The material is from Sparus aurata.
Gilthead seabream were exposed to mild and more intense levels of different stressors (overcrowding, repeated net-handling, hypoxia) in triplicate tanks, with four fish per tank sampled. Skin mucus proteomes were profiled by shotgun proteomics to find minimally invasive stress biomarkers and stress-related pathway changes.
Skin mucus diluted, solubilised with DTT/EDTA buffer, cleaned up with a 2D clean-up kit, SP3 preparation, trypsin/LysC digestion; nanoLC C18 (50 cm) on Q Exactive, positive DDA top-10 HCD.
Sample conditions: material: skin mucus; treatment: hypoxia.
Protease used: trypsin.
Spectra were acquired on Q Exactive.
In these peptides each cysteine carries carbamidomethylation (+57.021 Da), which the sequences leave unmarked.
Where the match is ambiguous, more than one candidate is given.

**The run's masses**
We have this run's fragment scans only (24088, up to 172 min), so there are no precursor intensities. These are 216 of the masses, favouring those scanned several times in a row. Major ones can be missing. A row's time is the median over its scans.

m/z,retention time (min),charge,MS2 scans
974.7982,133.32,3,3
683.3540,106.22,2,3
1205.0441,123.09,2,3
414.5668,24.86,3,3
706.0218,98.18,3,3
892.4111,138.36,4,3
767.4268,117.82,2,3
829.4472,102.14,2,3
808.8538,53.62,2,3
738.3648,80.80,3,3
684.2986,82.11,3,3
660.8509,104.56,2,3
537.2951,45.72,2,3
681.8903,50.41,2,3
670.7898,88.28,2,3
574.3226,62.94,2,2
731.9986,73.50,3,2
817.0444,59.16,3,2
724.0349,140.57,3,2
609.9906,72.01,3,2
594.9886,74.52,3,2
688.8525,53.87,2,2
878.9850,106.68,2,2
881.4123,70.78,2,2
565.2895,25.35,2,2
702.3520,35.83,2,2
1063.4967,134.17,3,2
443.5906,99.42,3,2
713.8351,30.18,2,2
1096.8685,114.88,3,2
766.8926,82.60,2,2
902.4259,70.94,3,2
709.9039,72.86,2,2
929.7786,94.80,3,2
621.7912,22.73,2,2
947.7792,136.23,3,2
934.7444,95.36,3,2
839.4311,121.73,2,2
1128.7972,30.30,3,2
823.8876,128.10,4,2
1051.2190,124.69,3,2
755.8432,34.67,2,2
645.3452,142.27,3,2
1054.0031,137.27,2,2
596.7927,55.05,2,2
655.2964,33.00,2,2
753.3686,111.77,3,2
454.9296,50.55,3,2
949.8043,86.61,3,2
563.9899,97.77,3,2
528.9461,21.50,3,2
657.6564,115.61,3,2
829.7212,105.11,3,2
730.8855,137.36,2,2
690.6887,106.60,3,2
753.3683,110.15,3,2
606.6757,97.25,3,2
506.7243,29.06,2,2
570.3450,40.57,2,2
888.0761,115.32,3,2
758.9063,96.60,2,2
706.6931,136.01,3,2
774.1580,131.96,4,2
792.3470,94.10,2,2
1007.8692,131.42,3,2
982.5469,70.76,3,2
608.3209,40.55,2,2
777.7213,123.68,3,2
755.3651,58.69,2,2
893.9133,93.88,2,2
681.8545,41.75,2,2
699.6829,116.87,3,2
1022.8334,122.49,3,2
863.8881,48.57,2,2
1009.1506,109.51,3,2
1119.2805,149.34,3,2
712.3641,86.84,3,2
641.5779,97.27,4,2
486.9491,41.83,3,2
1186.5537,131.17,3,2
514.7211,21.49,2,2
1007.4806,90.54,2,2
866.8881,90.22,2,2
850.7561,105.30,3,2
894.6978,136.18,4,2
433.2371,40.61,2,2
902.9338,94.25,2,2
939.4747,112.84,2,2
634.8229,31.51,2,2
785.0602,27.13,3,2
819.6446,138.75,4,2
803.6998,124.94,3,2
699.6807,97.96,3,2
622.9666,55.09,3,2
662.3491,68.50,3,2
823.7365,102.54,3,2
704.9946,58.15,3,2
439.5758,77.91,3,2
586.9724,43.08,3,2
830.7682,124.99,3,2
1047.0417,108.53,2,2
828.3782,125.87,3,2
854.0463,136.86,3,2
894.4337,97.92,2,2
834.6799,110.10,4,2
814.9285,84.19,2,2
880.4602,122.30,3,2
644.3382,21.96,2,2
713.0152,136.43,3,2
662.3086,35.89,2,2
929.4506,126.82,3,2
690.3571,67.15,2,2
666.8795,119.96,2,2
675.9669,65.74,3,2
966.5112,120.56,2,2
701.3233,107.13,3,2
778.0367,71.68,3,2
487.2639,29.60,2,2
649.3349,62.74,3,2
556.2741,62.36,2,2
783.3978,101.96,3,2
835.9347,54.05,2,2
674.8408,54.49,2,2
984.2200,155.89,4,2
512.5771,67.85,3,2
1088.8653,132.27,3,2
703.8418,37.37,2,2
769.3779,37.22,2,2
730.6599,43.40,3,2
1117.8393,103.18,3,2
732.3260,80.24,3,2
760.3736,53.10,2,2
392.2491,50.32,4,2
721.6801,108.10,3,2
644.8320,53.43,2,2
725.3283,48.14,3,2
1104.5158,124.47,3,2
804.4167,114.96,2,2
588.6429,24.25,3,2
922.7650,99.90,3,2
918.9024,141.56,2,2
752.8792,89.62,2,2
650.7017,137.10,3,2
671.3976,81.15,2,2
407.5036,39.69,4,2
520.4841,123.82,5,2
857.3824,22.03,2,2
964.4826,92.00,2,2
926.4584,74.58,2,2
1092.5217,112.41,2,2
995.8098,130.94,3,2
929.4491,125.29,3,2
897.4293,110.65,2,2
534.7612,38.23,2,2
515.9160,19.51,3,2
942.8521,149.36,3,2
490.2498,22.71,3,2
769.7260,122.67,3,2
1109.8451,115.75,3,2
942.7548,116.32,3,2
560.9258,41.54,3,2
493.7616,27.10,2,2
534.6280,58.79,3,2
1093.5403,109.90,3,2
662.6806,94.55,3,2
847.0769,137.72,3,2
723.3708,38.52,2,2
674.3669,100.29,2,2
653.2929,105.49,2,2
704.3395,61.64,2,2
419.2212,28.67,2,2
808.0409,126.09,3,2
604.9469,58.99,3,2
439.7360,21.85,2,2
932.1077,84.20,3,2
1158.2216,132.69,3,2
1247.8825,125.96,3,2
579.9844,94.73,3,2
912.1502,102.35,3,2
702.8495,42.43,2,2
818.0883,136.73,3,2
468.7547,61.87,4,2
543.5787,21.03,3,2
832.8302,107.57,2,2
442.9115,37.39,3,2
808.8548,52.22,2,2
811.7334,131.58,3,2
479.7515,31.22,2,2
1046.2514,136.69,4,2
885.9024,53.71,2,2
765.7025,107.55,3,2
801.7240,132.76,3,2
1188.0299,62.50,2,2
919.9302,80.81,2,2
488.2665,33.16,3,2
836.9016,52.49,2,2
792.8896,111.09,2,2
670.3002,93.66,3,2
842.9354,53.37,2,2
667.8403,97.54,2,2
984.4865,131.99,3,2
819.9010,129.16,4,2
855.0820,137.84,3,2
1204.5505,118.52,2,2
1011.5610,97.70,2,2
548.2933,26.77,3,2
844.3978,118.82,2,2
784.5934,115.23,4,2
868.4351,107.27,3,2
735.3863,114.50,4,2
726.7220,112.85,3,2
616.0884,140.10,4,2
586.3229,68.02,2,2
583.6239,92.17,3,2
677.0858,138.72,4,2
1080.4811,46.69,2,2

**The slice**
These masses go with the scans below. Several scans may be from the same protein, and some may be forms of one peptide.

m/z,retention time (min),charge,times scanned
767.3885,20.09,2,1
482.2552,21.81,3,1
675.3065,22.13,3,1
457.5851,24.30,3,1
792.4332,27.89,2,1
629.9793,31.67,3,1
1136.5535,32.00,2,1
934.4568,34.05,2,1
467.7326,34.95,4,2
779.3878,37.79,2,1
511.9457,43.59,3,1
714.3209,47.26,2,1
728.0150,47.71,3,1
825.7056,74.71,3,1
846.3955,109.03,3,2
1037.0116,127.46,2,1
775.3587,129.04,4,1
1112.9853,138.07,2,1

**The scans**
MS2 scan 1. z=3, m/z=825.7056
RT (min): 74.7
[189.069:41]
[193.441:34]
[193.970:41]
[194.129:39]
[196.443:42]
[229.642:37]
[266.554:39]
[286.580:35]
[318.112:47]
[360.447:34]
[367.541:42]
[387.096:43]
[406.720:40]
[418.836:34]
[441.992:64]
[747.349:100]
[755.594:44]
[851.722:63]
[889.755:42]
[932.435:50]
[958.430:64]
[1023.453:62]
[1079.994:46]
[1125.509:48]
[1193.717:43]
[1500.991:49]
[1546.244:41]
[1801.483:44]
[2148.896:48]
What each peak is:
mz,ion
1125.509,y10
747.349,y13++
958.430,y16++
189.069,b2
318.112,b3
Putative peptide: GMELECVYPRDPSQASSYETR
Posterior probability: 90%
Alternative assignments: none
Protein: Phosphoribosylformylglycinamidine synthase (PFAS, A0A671VX58)

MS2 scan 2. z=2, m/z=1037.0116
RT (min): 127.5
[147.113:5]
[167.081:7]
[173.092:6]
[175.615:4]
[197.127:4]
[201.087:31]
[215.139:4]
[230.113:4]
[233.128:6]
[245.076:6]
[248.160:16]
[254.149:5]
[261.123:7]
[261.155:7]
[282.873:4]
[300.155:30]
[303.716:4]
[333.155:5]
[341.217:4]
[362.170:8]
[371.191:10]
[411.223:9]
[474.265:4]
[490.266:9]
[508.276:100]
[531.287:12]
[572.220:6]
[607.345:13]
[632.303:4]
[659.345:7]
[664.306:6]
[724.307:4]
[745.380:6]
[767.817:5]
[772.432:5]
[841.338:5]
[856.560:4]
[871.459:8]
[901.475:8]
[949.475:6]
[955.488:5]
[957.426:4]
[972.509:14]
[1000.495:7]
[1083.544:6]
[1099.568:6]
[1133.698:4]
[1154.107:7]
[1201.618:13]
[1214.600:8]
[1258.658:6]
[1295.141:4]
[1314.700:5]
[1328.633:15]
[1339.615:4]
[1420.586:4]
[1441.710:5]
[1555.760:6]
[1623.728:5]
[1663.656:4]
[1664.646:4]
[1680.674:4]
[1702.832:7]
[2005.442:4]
What each peak is:
mz,ion
147.113,y1
248.160,y2
411.223,y3
508.276,y4
607.345,y5
871.459,y7
1000.495,y8
1099.568,y9
1214.600,y10
1328.633,y11
1441.710,y12
1555.760,y13
1702.832,y14
201.087,b2
300.155,b3
371.191,b4
632.303,b6
745.380,b7
490.266,y4-H2O
957.426,b9-NH3
173.092,a2
197.127,int(VP)
233.128,int(PY-CO)
261.123,int(PY)
333.155,int(AFN)
362.170,int(PYT)
Putative peptide: AEVAFNLNDVETYVPYTK
Posterior probability: 99%
Alternative assignments: none
Protein: Sodium/potassium-transporting ATPase subunit beta (atp1b1b, A0A671U8D8)

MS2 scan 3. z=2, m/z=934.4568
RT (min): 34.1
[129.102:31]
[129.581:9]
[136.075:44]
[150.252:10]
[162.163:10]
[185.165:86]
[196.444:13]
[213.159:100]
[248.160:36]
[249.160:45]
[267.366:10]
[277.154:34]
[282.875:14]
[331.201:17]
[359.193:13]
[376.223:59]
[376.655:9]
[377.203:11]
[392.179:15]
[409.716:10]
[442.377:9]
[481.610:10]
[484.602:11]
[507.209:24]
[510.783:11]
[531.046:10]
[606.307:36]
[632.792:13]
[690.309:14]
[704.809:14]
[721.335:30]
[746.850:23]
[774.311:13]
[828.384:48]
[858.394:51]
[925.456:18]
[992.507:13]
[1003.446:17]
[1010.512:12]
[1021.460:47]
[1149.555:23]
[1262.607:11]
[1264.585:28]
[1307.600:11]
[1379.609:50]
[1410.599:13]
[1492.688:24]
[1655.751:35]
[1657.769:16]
What each peak is:
mz,ion
248.160,y2
377.203,y3
606.307,y5
721.335,y6
858.394,y7
1021.460,y8
1149.555,y9
1264.585,y10
632.792,y10++
1379.609,y11
690.309,y11++
1492.688,y12
746.850,y12++
1655.751,y13
828.384,y13++
213.159,b2
376.223,b3
1010.512,b8
1262.607,b10
129.102,y1-H2O
359.193,y3-H2O
1003.446,y8-H2O
992.507,b8-H2O
185.165,a2
925.456,p-H2O++
249.160,int(IY-CO)
277.154,int(IY)
392.179,int(YLD)
507.209,int(YLDD)
136.075,imm. Y
Putative peptide: VIYLDDKYHDTQETK
Posterior probability: 99%
Alternative assignments: none
Protein: Deoxycytidylate deaminase (LOC115581070, A0A671W2G8)

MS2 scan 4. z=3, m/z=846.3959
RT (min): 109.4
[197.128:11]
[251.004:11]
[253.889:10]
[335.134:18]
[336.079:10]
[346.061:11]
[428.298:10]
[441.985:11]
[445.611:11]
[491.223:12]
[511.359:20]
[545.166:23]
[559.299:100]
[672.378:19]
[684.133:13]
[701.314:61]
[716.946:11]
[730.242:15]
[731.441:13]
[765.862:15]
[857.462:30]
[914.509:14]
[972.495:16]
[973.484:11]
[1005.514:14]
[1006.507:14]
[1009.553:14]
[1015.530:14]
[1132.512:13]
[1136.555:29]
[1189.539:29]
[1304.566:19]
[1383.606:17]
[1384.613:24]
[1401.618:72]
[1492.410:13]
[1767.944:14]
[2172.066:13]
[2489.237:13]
What each peak is:
mz,ion
559.299,y4
672.378,y5
857.462,y7
972.495,y8
1132.512,y9
1189.539,y10
1304.566,y11
1401.618,y12
701.314,y12++
511.359,b5
731.441,b7
1005.514,b9
1136.555,b10
1383.606,y12-H2O
335.134,int(GYN)
545.166,int(PN(+0.98)GCD)
1384.613,y12-H2O isotope
Putative peptide: KIVGIGYNCMPN(+0.98)GCDGQLPWTR
Posterior probability: 40%
Alternative assignments: anything else, probability 60%
Protein: Deoxycytidylate deaminase (LOC115581070, A0A671W2G8), if the peptide is right

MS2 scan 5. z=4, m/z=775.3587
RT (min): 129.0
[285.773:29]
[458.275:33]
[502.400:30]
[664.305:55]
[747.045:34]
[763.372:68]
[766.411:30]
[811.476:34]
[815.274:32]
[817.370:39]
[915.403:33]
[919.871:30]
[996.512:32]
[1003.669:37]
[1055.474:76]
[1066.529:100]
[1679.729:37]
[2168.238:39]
What each peak is:
mz,ion
766.411,y7
1066.529,y9
915.403,y15++
1055.474,b9
Putative peptide: GDSSIRYFEITDECPYVHYLNTFGSK
Posterior probability: 60%
Alternative assignments: anything else, probability 40%
Protein: Coronin (CORO1C, A0A671X2Y6), if the peptide is right

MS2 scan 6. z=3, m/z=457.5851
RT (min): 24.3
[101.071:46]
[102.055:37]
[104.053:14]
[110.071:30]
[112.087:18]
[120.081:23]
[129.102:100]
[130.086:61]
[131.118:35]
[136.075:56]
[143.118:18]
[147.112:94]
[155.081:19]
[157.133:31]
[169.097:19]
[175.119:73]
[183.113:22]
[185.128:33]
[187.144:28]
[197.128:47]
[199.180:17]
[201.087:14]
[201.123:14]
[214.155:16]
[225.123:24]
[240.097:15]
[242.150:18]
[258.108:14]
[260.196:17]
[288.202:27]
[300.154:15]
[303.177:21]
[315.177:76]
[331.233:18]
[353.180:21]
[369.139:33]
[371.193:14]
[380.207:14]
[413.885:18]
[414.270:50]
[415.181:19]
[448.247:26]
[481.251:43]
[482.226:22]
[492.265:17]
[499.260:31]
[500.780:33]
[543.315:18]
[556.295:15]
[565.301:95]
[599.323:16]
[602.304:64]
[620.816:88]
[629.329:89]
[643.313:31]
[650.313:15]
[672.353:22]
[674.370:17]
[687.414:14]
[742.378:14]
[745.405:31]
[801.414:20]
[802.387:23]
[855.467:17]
What each peak is:
mz,ion
175.119,y1
380.207,y6++
500.780,y8++
565.301,y9++
629.329,y10++
242.150,b2
371.193,b3
643.313,y5-NH3
742.378,y6-NH3
855.467,y7-NH3
492.265,y8-NH3++
556.295,y9-H2O++
620.816,y10-NH3++
225.123,b2-NH3
353.180,b3-H2O
482.226,b4-NH3
214.155,a2
300.154,int(VAE)
101.071,imm. Q
102.055,imm. E
112.087,imm. R-NH3
Putative peptide: IQEQLVAERER
Posterior probability: 99%
Alternative assignments: none
Protein: GTPase IMAP family member 4-like (LOC115595766, A0A671XD59)

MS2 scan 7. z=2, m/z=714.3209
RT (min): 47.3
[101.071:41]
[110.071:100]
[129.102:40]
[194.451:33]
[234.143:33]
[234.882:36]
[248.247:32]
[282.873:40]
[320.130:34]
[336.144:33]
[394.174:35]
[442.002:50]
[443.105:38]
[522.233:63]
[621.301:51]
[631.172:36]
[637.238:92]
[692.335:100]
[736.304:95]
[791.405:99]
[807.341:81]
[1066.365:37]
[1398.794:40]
What each peak is:
mz,ion
692.335,y6
736.304,b7
129.102,y1-H2O
101.071,imm. Q
110.071,imm. H
Putative peptide: NGPESNHQAQSMK
Posterior probability: 40%
Alternative assignments: anything else, probability 60%
Protein: POU domain protein (pou2f2b, A0A671WBG8), if the peptide is right

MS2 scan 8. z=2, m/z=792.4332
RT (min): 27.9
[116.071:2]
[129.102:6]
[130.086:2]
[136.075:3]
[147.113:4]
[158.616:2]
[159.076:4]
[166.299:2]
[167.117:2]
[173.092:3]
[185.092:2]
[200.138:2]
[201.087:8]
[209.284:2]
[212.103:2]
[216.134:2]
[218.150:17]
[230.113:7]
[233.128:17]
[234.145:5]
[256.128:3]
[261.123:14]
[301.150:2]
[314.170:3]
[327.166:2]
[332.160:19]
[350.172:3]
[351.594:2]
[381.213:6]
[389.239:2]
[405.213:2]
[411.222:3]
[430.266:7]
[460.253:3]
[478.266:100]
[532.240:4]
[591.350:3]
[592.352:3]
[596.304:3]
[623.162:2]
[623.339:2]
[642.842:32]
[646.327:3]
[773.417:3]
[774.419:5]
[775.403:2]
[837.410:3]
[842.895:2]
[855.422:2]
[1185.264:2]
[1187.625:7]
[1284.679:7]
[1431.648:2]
What each peak is: nothing assigned
Putative peptide: no reliable match

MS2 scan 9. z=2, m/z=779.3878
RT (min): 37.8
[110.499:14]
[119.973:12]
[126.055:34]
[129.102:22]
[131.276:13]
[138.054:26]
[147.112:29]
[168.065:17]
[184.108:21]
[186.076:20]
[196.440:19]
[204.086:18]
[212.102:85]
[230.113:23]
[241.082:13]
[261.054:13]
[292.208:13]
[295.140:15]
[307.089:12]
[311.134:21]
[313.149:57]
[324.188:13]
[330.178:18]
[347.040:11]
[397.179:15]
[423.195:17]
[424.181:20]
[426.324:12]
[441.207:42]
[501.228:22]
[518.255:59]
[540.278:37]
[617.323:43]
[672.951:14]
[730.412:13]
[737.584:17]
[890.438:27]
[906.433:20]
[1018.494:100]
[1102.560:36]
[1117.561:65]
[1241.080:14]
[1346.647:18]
What each peak is:
mz,ion
147.112,y1
518.255,y4
617.323,y5
730.412,y6
890.438,y7
1018.494,y9
1117.561,y10
212.102,b2
313.149,b3
441.207,b4
540.278,b5
129.102,y1-H2O
501.228,y4-NH3
295.140,b3-H2O
423.195,b4-H2O
424.181,b4-NH3
184.108,a2
230.113,int(TQ)
Putative peptide: PNTQVGACIVNQEK
Posterior probability: 99%
Alternative assignments: none
Protein: Deoxycytidylate deaminase (LOC115581070, A0A671W2G8)

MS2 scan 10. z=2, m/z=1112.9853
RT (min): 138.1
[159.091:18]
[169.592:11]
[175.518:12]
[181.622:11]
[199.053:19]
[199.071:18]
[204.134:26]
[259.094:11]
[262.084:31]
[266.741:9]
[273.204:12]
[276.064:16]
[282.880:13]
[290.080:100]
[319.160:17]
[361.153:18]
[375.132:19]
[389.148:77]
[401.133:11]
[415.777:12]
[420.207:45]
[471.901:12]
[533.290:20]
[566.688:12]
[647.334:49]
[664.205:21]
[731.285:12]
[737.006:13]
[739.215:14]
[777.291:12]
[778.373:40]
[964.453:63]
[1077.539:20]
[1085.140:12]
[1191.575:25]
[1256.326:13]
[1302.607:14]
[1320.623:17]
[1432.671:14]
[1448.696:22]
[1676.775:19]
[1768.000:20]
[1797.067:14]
What each peak is:
mz,ion
204.134,y2
319.160,y3
420.207,y4
533.290,y5
647.334,y6
778.373,y7
964.453,y8
1077.539,y9
1191.575,y10
1320.623,y11
1676.775,y14
290.080,b2
389.148,b3
664.205,b5
777.291,b6
1302.607,y11-H2O
262.084,a2
361.153,a3
276.064,int(CD)
375.132,int(VCD)
159.091,imm. W
Putative peptide: CEVCDLQENIWMNLTDGK
Posterior probability: 99%
Alternative assignments: none
Protein: Ubiquitin carboxyl-terminal hydrolase (USP5, A0A671YFJ7)

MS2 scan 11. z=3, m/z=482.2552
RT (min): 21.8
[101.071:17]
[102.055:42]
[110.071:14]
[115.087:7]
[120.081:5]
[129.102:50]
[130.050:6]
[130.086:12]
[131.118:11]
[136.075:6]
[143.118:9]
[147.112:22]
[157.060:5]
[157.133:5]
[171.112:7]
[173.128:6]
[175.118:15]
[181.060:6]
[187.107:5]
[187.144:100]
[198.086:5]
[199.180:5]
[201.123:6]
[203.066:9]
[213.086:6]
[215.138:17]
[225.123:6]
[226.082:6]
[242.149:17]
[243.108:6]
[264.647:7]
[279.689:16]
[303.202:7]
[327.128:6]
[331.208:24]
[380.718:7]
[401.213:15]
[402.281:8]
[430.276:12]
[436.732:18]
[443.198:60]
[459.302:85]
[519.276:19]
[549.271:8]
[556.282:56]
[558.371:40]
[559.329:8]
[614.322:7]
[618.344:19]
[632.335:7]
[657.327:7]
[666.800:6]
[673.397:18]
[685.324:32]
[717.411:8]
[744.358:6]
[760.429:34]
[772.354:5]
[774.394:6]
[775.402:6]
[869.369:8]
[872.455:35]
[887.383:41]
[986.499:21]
What each peak is:
mz,ion
147.112,y1
402.281,y3
459.302,y4
558.371,y5
279.689,y5++
673.397,y6
760.429,y7
380.718,y7++
443.198,b4
556.282,b5
685.324,b6
772.354,b7
887.383,b8
129.102,y1-H2O
130.086,y1-NH3
869.369,b8-H2O
657.327,a6
744.358,a7
203.066,int(SD)
102.055,imm. E
Putative peptide: NRGDLESDVGVRK
Posterior probability: 99%
Alternative assignments: none
Protein: Sodium/potassium-transporting ATPase subunit beta (atp1b1b, A0A671U8D8)
Likely interfering peptide: TIIQNPTDQQRK, 3+, precursor 481.26. Ions: b2 215.138, y4 559.329, y6 775.402, y7 872.455, y8 986.499

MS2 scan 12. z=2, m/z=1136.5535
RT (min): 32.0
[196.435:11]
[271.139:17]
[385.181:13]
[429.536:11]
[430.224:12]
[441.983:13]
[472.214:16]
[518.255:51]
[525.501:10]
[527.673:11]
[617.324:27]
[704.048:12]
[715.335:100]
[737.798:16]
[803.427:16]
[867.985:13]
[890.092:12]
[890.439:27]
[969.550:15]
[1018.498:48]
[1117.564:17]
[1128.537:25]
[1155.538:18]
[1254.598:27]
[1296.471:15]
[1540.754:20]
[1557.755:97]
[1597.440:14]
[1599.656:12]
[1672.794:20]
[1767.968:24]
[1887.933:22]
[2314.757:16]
Compared with scan 9, the neutral mass is about 714.33 Da heavier. Recurring here: that scan's y4, y5, y7, y9 and y10. Moved by the same mass: scan 9's b4 to 1155.538 (b11 here), b5 to 1254.598 (b12 here).
What each peak is:
mz,ion
518.255,y4
617.324,y5
890.439,y7
1018.498,y9
1117.564,y10
1557.755,y14
1672.794,y15
1887.933,y17
271.139,b3
385.181,b4
472.214,b5
715.335,b7
1155.538,b11
1254.598,b12
Putative peptide: AAQNSKDPNTQVGACIVNQEK
Posterior probability: 99%
Alternative assignments: none
Protein: Deoxycytidylate deaminase (LOC115581070, A0A671W2G8)

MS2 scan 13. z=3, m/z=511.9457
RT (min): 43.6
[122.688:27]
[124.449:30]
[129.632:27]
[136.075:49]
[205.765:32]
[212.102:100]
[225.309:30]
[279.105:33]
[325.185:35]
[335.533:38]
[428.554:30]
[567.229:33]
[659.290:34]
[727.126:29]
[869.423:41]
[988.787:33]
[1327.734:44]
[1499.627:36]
What each peak is:
mz,ion
659.290,y5
869.423,y7
325.185,b3
Putative peptide: VQPNIIPIHCTNK
Posterior probability: 90%
Alternative assignments: none
Protein: Sodium/potassium-transporting ATPase subunit beta (atp1b1b, A0A671U8D8)

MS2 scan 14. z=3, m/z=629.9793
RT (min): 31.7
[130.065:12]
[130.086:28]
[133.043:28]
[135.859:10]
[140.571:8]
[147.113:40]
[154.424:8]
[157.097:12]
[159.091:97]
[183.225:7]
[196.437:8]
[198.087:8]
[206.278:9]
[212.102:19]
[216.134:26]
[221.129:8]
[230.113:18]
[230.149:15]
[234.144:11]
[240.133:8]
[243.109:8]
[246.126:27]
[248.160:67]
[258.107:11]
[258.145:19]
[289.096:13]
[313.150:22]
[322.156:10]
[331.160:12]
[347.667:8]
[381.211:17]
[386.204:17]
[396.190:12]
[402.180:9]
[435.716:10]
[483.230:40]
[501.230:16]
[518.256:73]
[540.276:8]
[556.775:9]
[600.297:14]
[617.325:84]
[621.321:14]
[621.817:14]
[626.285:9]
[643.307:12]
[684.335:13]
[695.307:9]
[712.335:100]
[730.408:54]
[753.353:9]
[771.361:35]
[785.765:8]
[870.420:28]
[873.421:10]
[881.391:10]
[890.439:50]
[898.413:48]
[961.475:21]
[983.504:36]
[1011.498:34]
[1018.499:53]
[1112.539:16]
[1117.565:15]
Against scan 9, the neutral mass is about 330.16 Da heavier. Recurring here: that scan's y1, y4, y5, y6, y7, y9 and y10. Shifted by that mass: scan 9's b3 to 643.307 (b6 here), b4 to 771.361 (b7 here).
What each peak is:
mz,ion
147.113,y1
518.256,y4
617.325,y5
730.408,y6
890.439,y7
961.475,y8
1018.499,y9
1117.565,y10
216.134,b2
331.160,b3
643.307,b6
322.156,b6++
771.361,b7
435.716,b8++
130.086,y1-NH3
258.145,y2-H2O
386.204,y3-H2O
501.230,y4-NH3
600.297,y5-NH3
313.150,b3-H2O
753.353,b7-H2O
157.097,int(VG)
212.102,int(PN)
230.113,int(TQ)
243.109,int(NQ)
258.107,int(QE)
289.096,int(GAC)
402.180,int(GACI)
540.276,int(PNTQV)
133.043,imm. C(cam)
Putative peptide: SKDPNTQVGACIVNQEK
Posterior probability: 99%
Alternative assignments: none
Protein: Deoxycytidylate deaminase (LOC115581070, A0A671W2G8)
Likely interfering peptide: RNPDTQWITK, 2+, precursor 629.83. Ions: y2 248.160, b4 483.230, b6 712.335, b7 898.413, b8 1011.498, b9 1112.539

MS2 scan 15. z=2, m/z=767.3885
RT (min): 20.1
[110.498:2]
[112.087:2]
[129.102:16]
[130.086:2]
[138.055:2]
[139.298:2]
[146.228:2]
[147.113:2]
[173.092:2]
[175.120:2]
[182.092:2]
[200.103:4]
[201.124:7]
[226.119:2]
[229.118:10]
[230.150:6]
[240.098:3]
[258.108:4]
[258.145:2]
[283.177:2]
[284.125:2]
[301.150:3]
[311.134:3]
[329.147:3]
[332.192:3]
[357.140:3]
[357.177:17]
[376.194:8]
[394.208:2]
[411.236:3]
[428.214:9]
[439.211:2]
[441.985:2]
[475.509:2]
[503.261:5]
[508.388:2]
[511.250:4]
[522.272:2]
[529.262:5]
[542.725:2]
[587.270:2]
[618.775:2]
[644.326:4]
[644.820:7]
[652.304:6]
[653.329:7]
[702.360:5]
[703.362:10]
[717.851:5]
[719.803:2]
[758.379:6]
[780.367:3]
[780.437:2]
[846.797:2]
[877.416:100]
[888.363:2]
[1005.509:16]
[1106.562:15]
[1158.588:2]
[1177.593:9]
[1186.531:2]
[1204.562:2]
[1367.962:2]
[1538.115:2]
What each peak is:
mz,ion
175.120,y1
376.194,y4
652.304,y6
780.367,y7
877.416,y8
439.211,y8++
1005.509,y9
503.261,y9++
1106.562,y10
1177.593,y11
653.329,y12++
717.851,y13++
229.118,b2
357.177,b3
428.214,b4
529.262,b5
1158.588,b10
644.326,y12-H2O++
644.820,y12-NH3++
511.250,b5-H2O
201.124,a2
758.379,p-H2O++
173.092,int(AT)
200.103,int(QA)
226.119,int(PQ)
230.150,int(TK)
240.098,int(EQ-H2O)
258.108,int(EQ)
301.150,int(QAT)
311.134,int(EQA-H2O)
329.147,int(EQA)
112.087,imm. R-NH3
Putative peptide: VEQATKPQFESGGR
Posterior probability: 99%
Alternative assignments: none
Protein: RNA binding motif protein X-linked (rbmx, A0A671UZJ1)

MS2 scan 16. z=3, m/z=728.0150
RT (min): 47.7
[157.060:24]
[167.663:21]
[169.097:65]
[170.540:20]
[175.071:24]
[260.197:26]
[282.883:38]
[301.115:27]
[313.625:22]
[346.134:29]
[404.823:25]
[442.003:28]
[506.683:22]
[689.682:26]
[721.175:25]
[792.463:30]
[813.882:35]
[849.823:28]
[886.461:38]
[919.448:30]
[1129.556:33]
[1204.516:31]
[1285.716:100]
What each peak is:
mz,ion
260.197,y2
886.461,y10
1129.556,y12
813.882,y16++
175.071,b2
346.134,b4
157.060,b2-H2O
301.115,int(DQG)
Putative peptide: SSGNPICSIHDQGAGGNGNVLK
Posterior probability: 90%
Alternative assignments: none
Protein: Phosphoribosylformylglycinamidine synthase (PFAS, A0A671VX58)

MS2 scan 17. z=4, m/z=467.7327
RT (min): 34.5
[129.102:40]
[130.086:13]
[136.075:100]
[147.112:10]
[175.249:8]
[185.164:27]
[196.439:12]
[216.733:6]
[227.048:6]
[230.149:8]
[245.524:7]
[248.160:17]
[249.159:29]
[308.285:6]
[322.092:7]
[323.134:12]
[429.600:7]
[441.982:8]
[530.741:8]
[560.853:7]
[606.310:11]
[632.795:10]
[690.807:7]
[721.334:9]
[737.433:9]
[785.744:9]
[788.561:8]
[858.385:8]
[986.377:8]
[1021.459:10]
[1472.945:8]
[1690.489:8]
Same neutral mass as scan 3, in a different charge state and at about the same time. The peaks in common include that scan's y2, y5, y6, y7, y8 and y10++.
What each peak is:
mz,ion
147.112,y1
248.160,y2
606.310,y5
721.334,y6
858.385,y7
1021.459,y8
632.795,y10++
129.102,y1-H2O
130.086,y1-NH3
230.149,y2-H2O
185.164,a2
136.075,imm. Y
Putative peptide: VIYLDDKYHDTQETK
Posterior probability: 99%
Alternative assignments: none
Protein: Deoxycytidylate deaminase (LOC115581070, A0A671W2G8)

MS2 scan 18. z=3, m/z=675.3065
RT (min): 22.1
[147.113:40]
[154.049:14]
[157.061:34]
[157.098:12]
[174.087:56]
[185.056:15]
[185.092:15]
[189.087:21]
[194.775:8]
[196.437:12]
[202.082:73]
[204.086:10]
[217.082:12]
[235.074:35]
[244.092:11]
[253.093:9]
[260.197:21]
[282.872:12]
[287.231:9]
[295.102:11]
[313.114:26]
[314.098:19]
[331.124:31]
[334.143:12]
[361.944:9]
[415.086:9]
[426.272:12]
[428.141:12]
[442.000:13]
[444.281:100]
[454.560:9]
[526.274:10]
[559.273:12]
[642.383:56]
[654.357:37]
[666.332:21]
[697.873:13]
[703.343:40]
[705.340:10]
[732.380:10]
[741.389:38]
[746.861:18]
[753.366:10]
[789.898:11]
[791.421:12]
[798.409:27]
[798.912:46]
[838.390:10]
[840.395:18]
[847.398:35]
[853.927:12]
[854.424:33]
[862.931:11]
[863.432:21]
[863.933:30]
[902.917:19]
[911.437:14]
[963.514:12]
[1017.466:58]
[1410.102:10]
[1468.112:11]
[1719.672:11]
What each peak is:
mz,ion
147.113,y1
260.197,y2
444.281,y4
642.383,y6
703.343,y13++
746.861,y14++
847.398,y16++
202.082,b2
331.124,b3
426.272,y4-H2O
654.357,y13-H3PO4++
697.873,y14-H3PO4++
741.389,y15-H3PO4++
798.409,y16-H3PO4++
838.390,y16-H2O++
862.931,y17-H3PO4++
902.917,y17-H2O++
185.056,b2-NH3
313.114,b3-H2O
314.098,b3-NH3
428.141,b4-NH3
174.087,a2
157.098,int(SP-CO)
185.092,int(SP)
189.087,int(SE-CO)
217.082,int(SE)
244.092,int(EN)
526.274,int(PANRS)
798.912,y16-H3PO4++ isotope
863.432,y17-H3PO4++ isotope
863.933,y17-H3PO4++ 2nd isotope
Putative peptide: NSENSSPANRSAS(+79.97)PTPSIK
Posterior probability: 85%
Alternative assignments: NSENSSPANRS(+79.97)ASPTPSIK, probability 10%
Protein: Coronin (CORO1C, A0A671X2Y6)

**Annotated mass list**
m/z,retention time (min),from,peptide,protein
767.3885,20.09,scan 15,VEQATKPQFESGGR,rbmx
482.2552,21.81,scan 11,NRGDLESDVGVRK,atp1b1b
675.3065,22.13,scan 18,NSENSSPANRSAS(+79.97)PTPSIK (site uncertain),CORO1C
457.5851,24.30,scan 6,IQEQLVAERER,GTPase IMAP family member 4-like (A0A671XD59)
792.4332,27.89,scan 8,unknown,-
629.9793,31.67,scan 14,SKDPNTQVGACIVNQEK,Deoxycytidylate deaminase (A0A671W2G8)
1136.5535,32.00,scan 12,AAQNSKDPNTQVGACIVNQEK,Deoxycytidylate deaminase (A0A671W2G8)
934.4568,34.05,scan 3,VIYLDDKYHDTQETK,Deoxycytidylate deaminase (A0A671W2G8)
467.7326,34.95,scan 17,VIYLDDKYHDTQETK,Deoxycytidylate deaminase (A0A671W2G8)
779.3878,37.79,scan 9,PNTQVGACIVNQEK,Deoxycytidylate deaminase (A0A671W2G8)
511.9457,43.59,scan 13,VQPNIIPIHCTNK,atp1b1b
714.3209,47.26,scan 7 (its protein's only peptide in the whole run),NGPESNHQAQSMK (only a guess),"pou2f2b, if the peptide is right (rests on one peptide)"
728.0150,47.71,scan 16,SSGNPICSIHDQGAGGNGNVLK,PFAS
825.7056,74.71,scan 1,GMELECVYPRDPSQASSYETR,PFAS
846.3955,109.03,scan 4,KIVGIGYNCMPN(+0.98)GCDGQLPWTR (only a guess),"Deoxycytidylate deaminase (A0A671W2G8), if the peptide is right"
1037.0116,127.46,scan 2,AEVAFNLNDVETYVPYTK,atp1b1b
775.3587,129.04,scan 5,GDSSIRYFEITDECPYVHYLNTFGSK (uncertain),"CORO1C, if the peptide is right"
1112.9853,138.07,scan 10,CEVCDLQENIWMNLTDGK,USP5

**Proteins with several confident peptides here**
- Scans 1 and 16: 2 peptides of Phosphoribosylformylglycinamidine synthase (PFAS, A0A671VX58). These scans cover residues 338-358 and 568-589 of its 1382 residues.
- Scans 2, 11 and 13: 3 peptides of Sodium/potassium-transporting ATPase subunit beta (atp1b1b, A0A671U8D8). These scans cover residues 84-101, 133-145 and 203-215 of its 301 residues.
- Scans 3, 9, 12, 14 and 17: 4 peptides of Deoxycytidylate deaminase (LOC115581070, A0A671W2G8). These scans cover residues 11-31 and 109-123 of its 141 residues. Scan 4 may belong here too.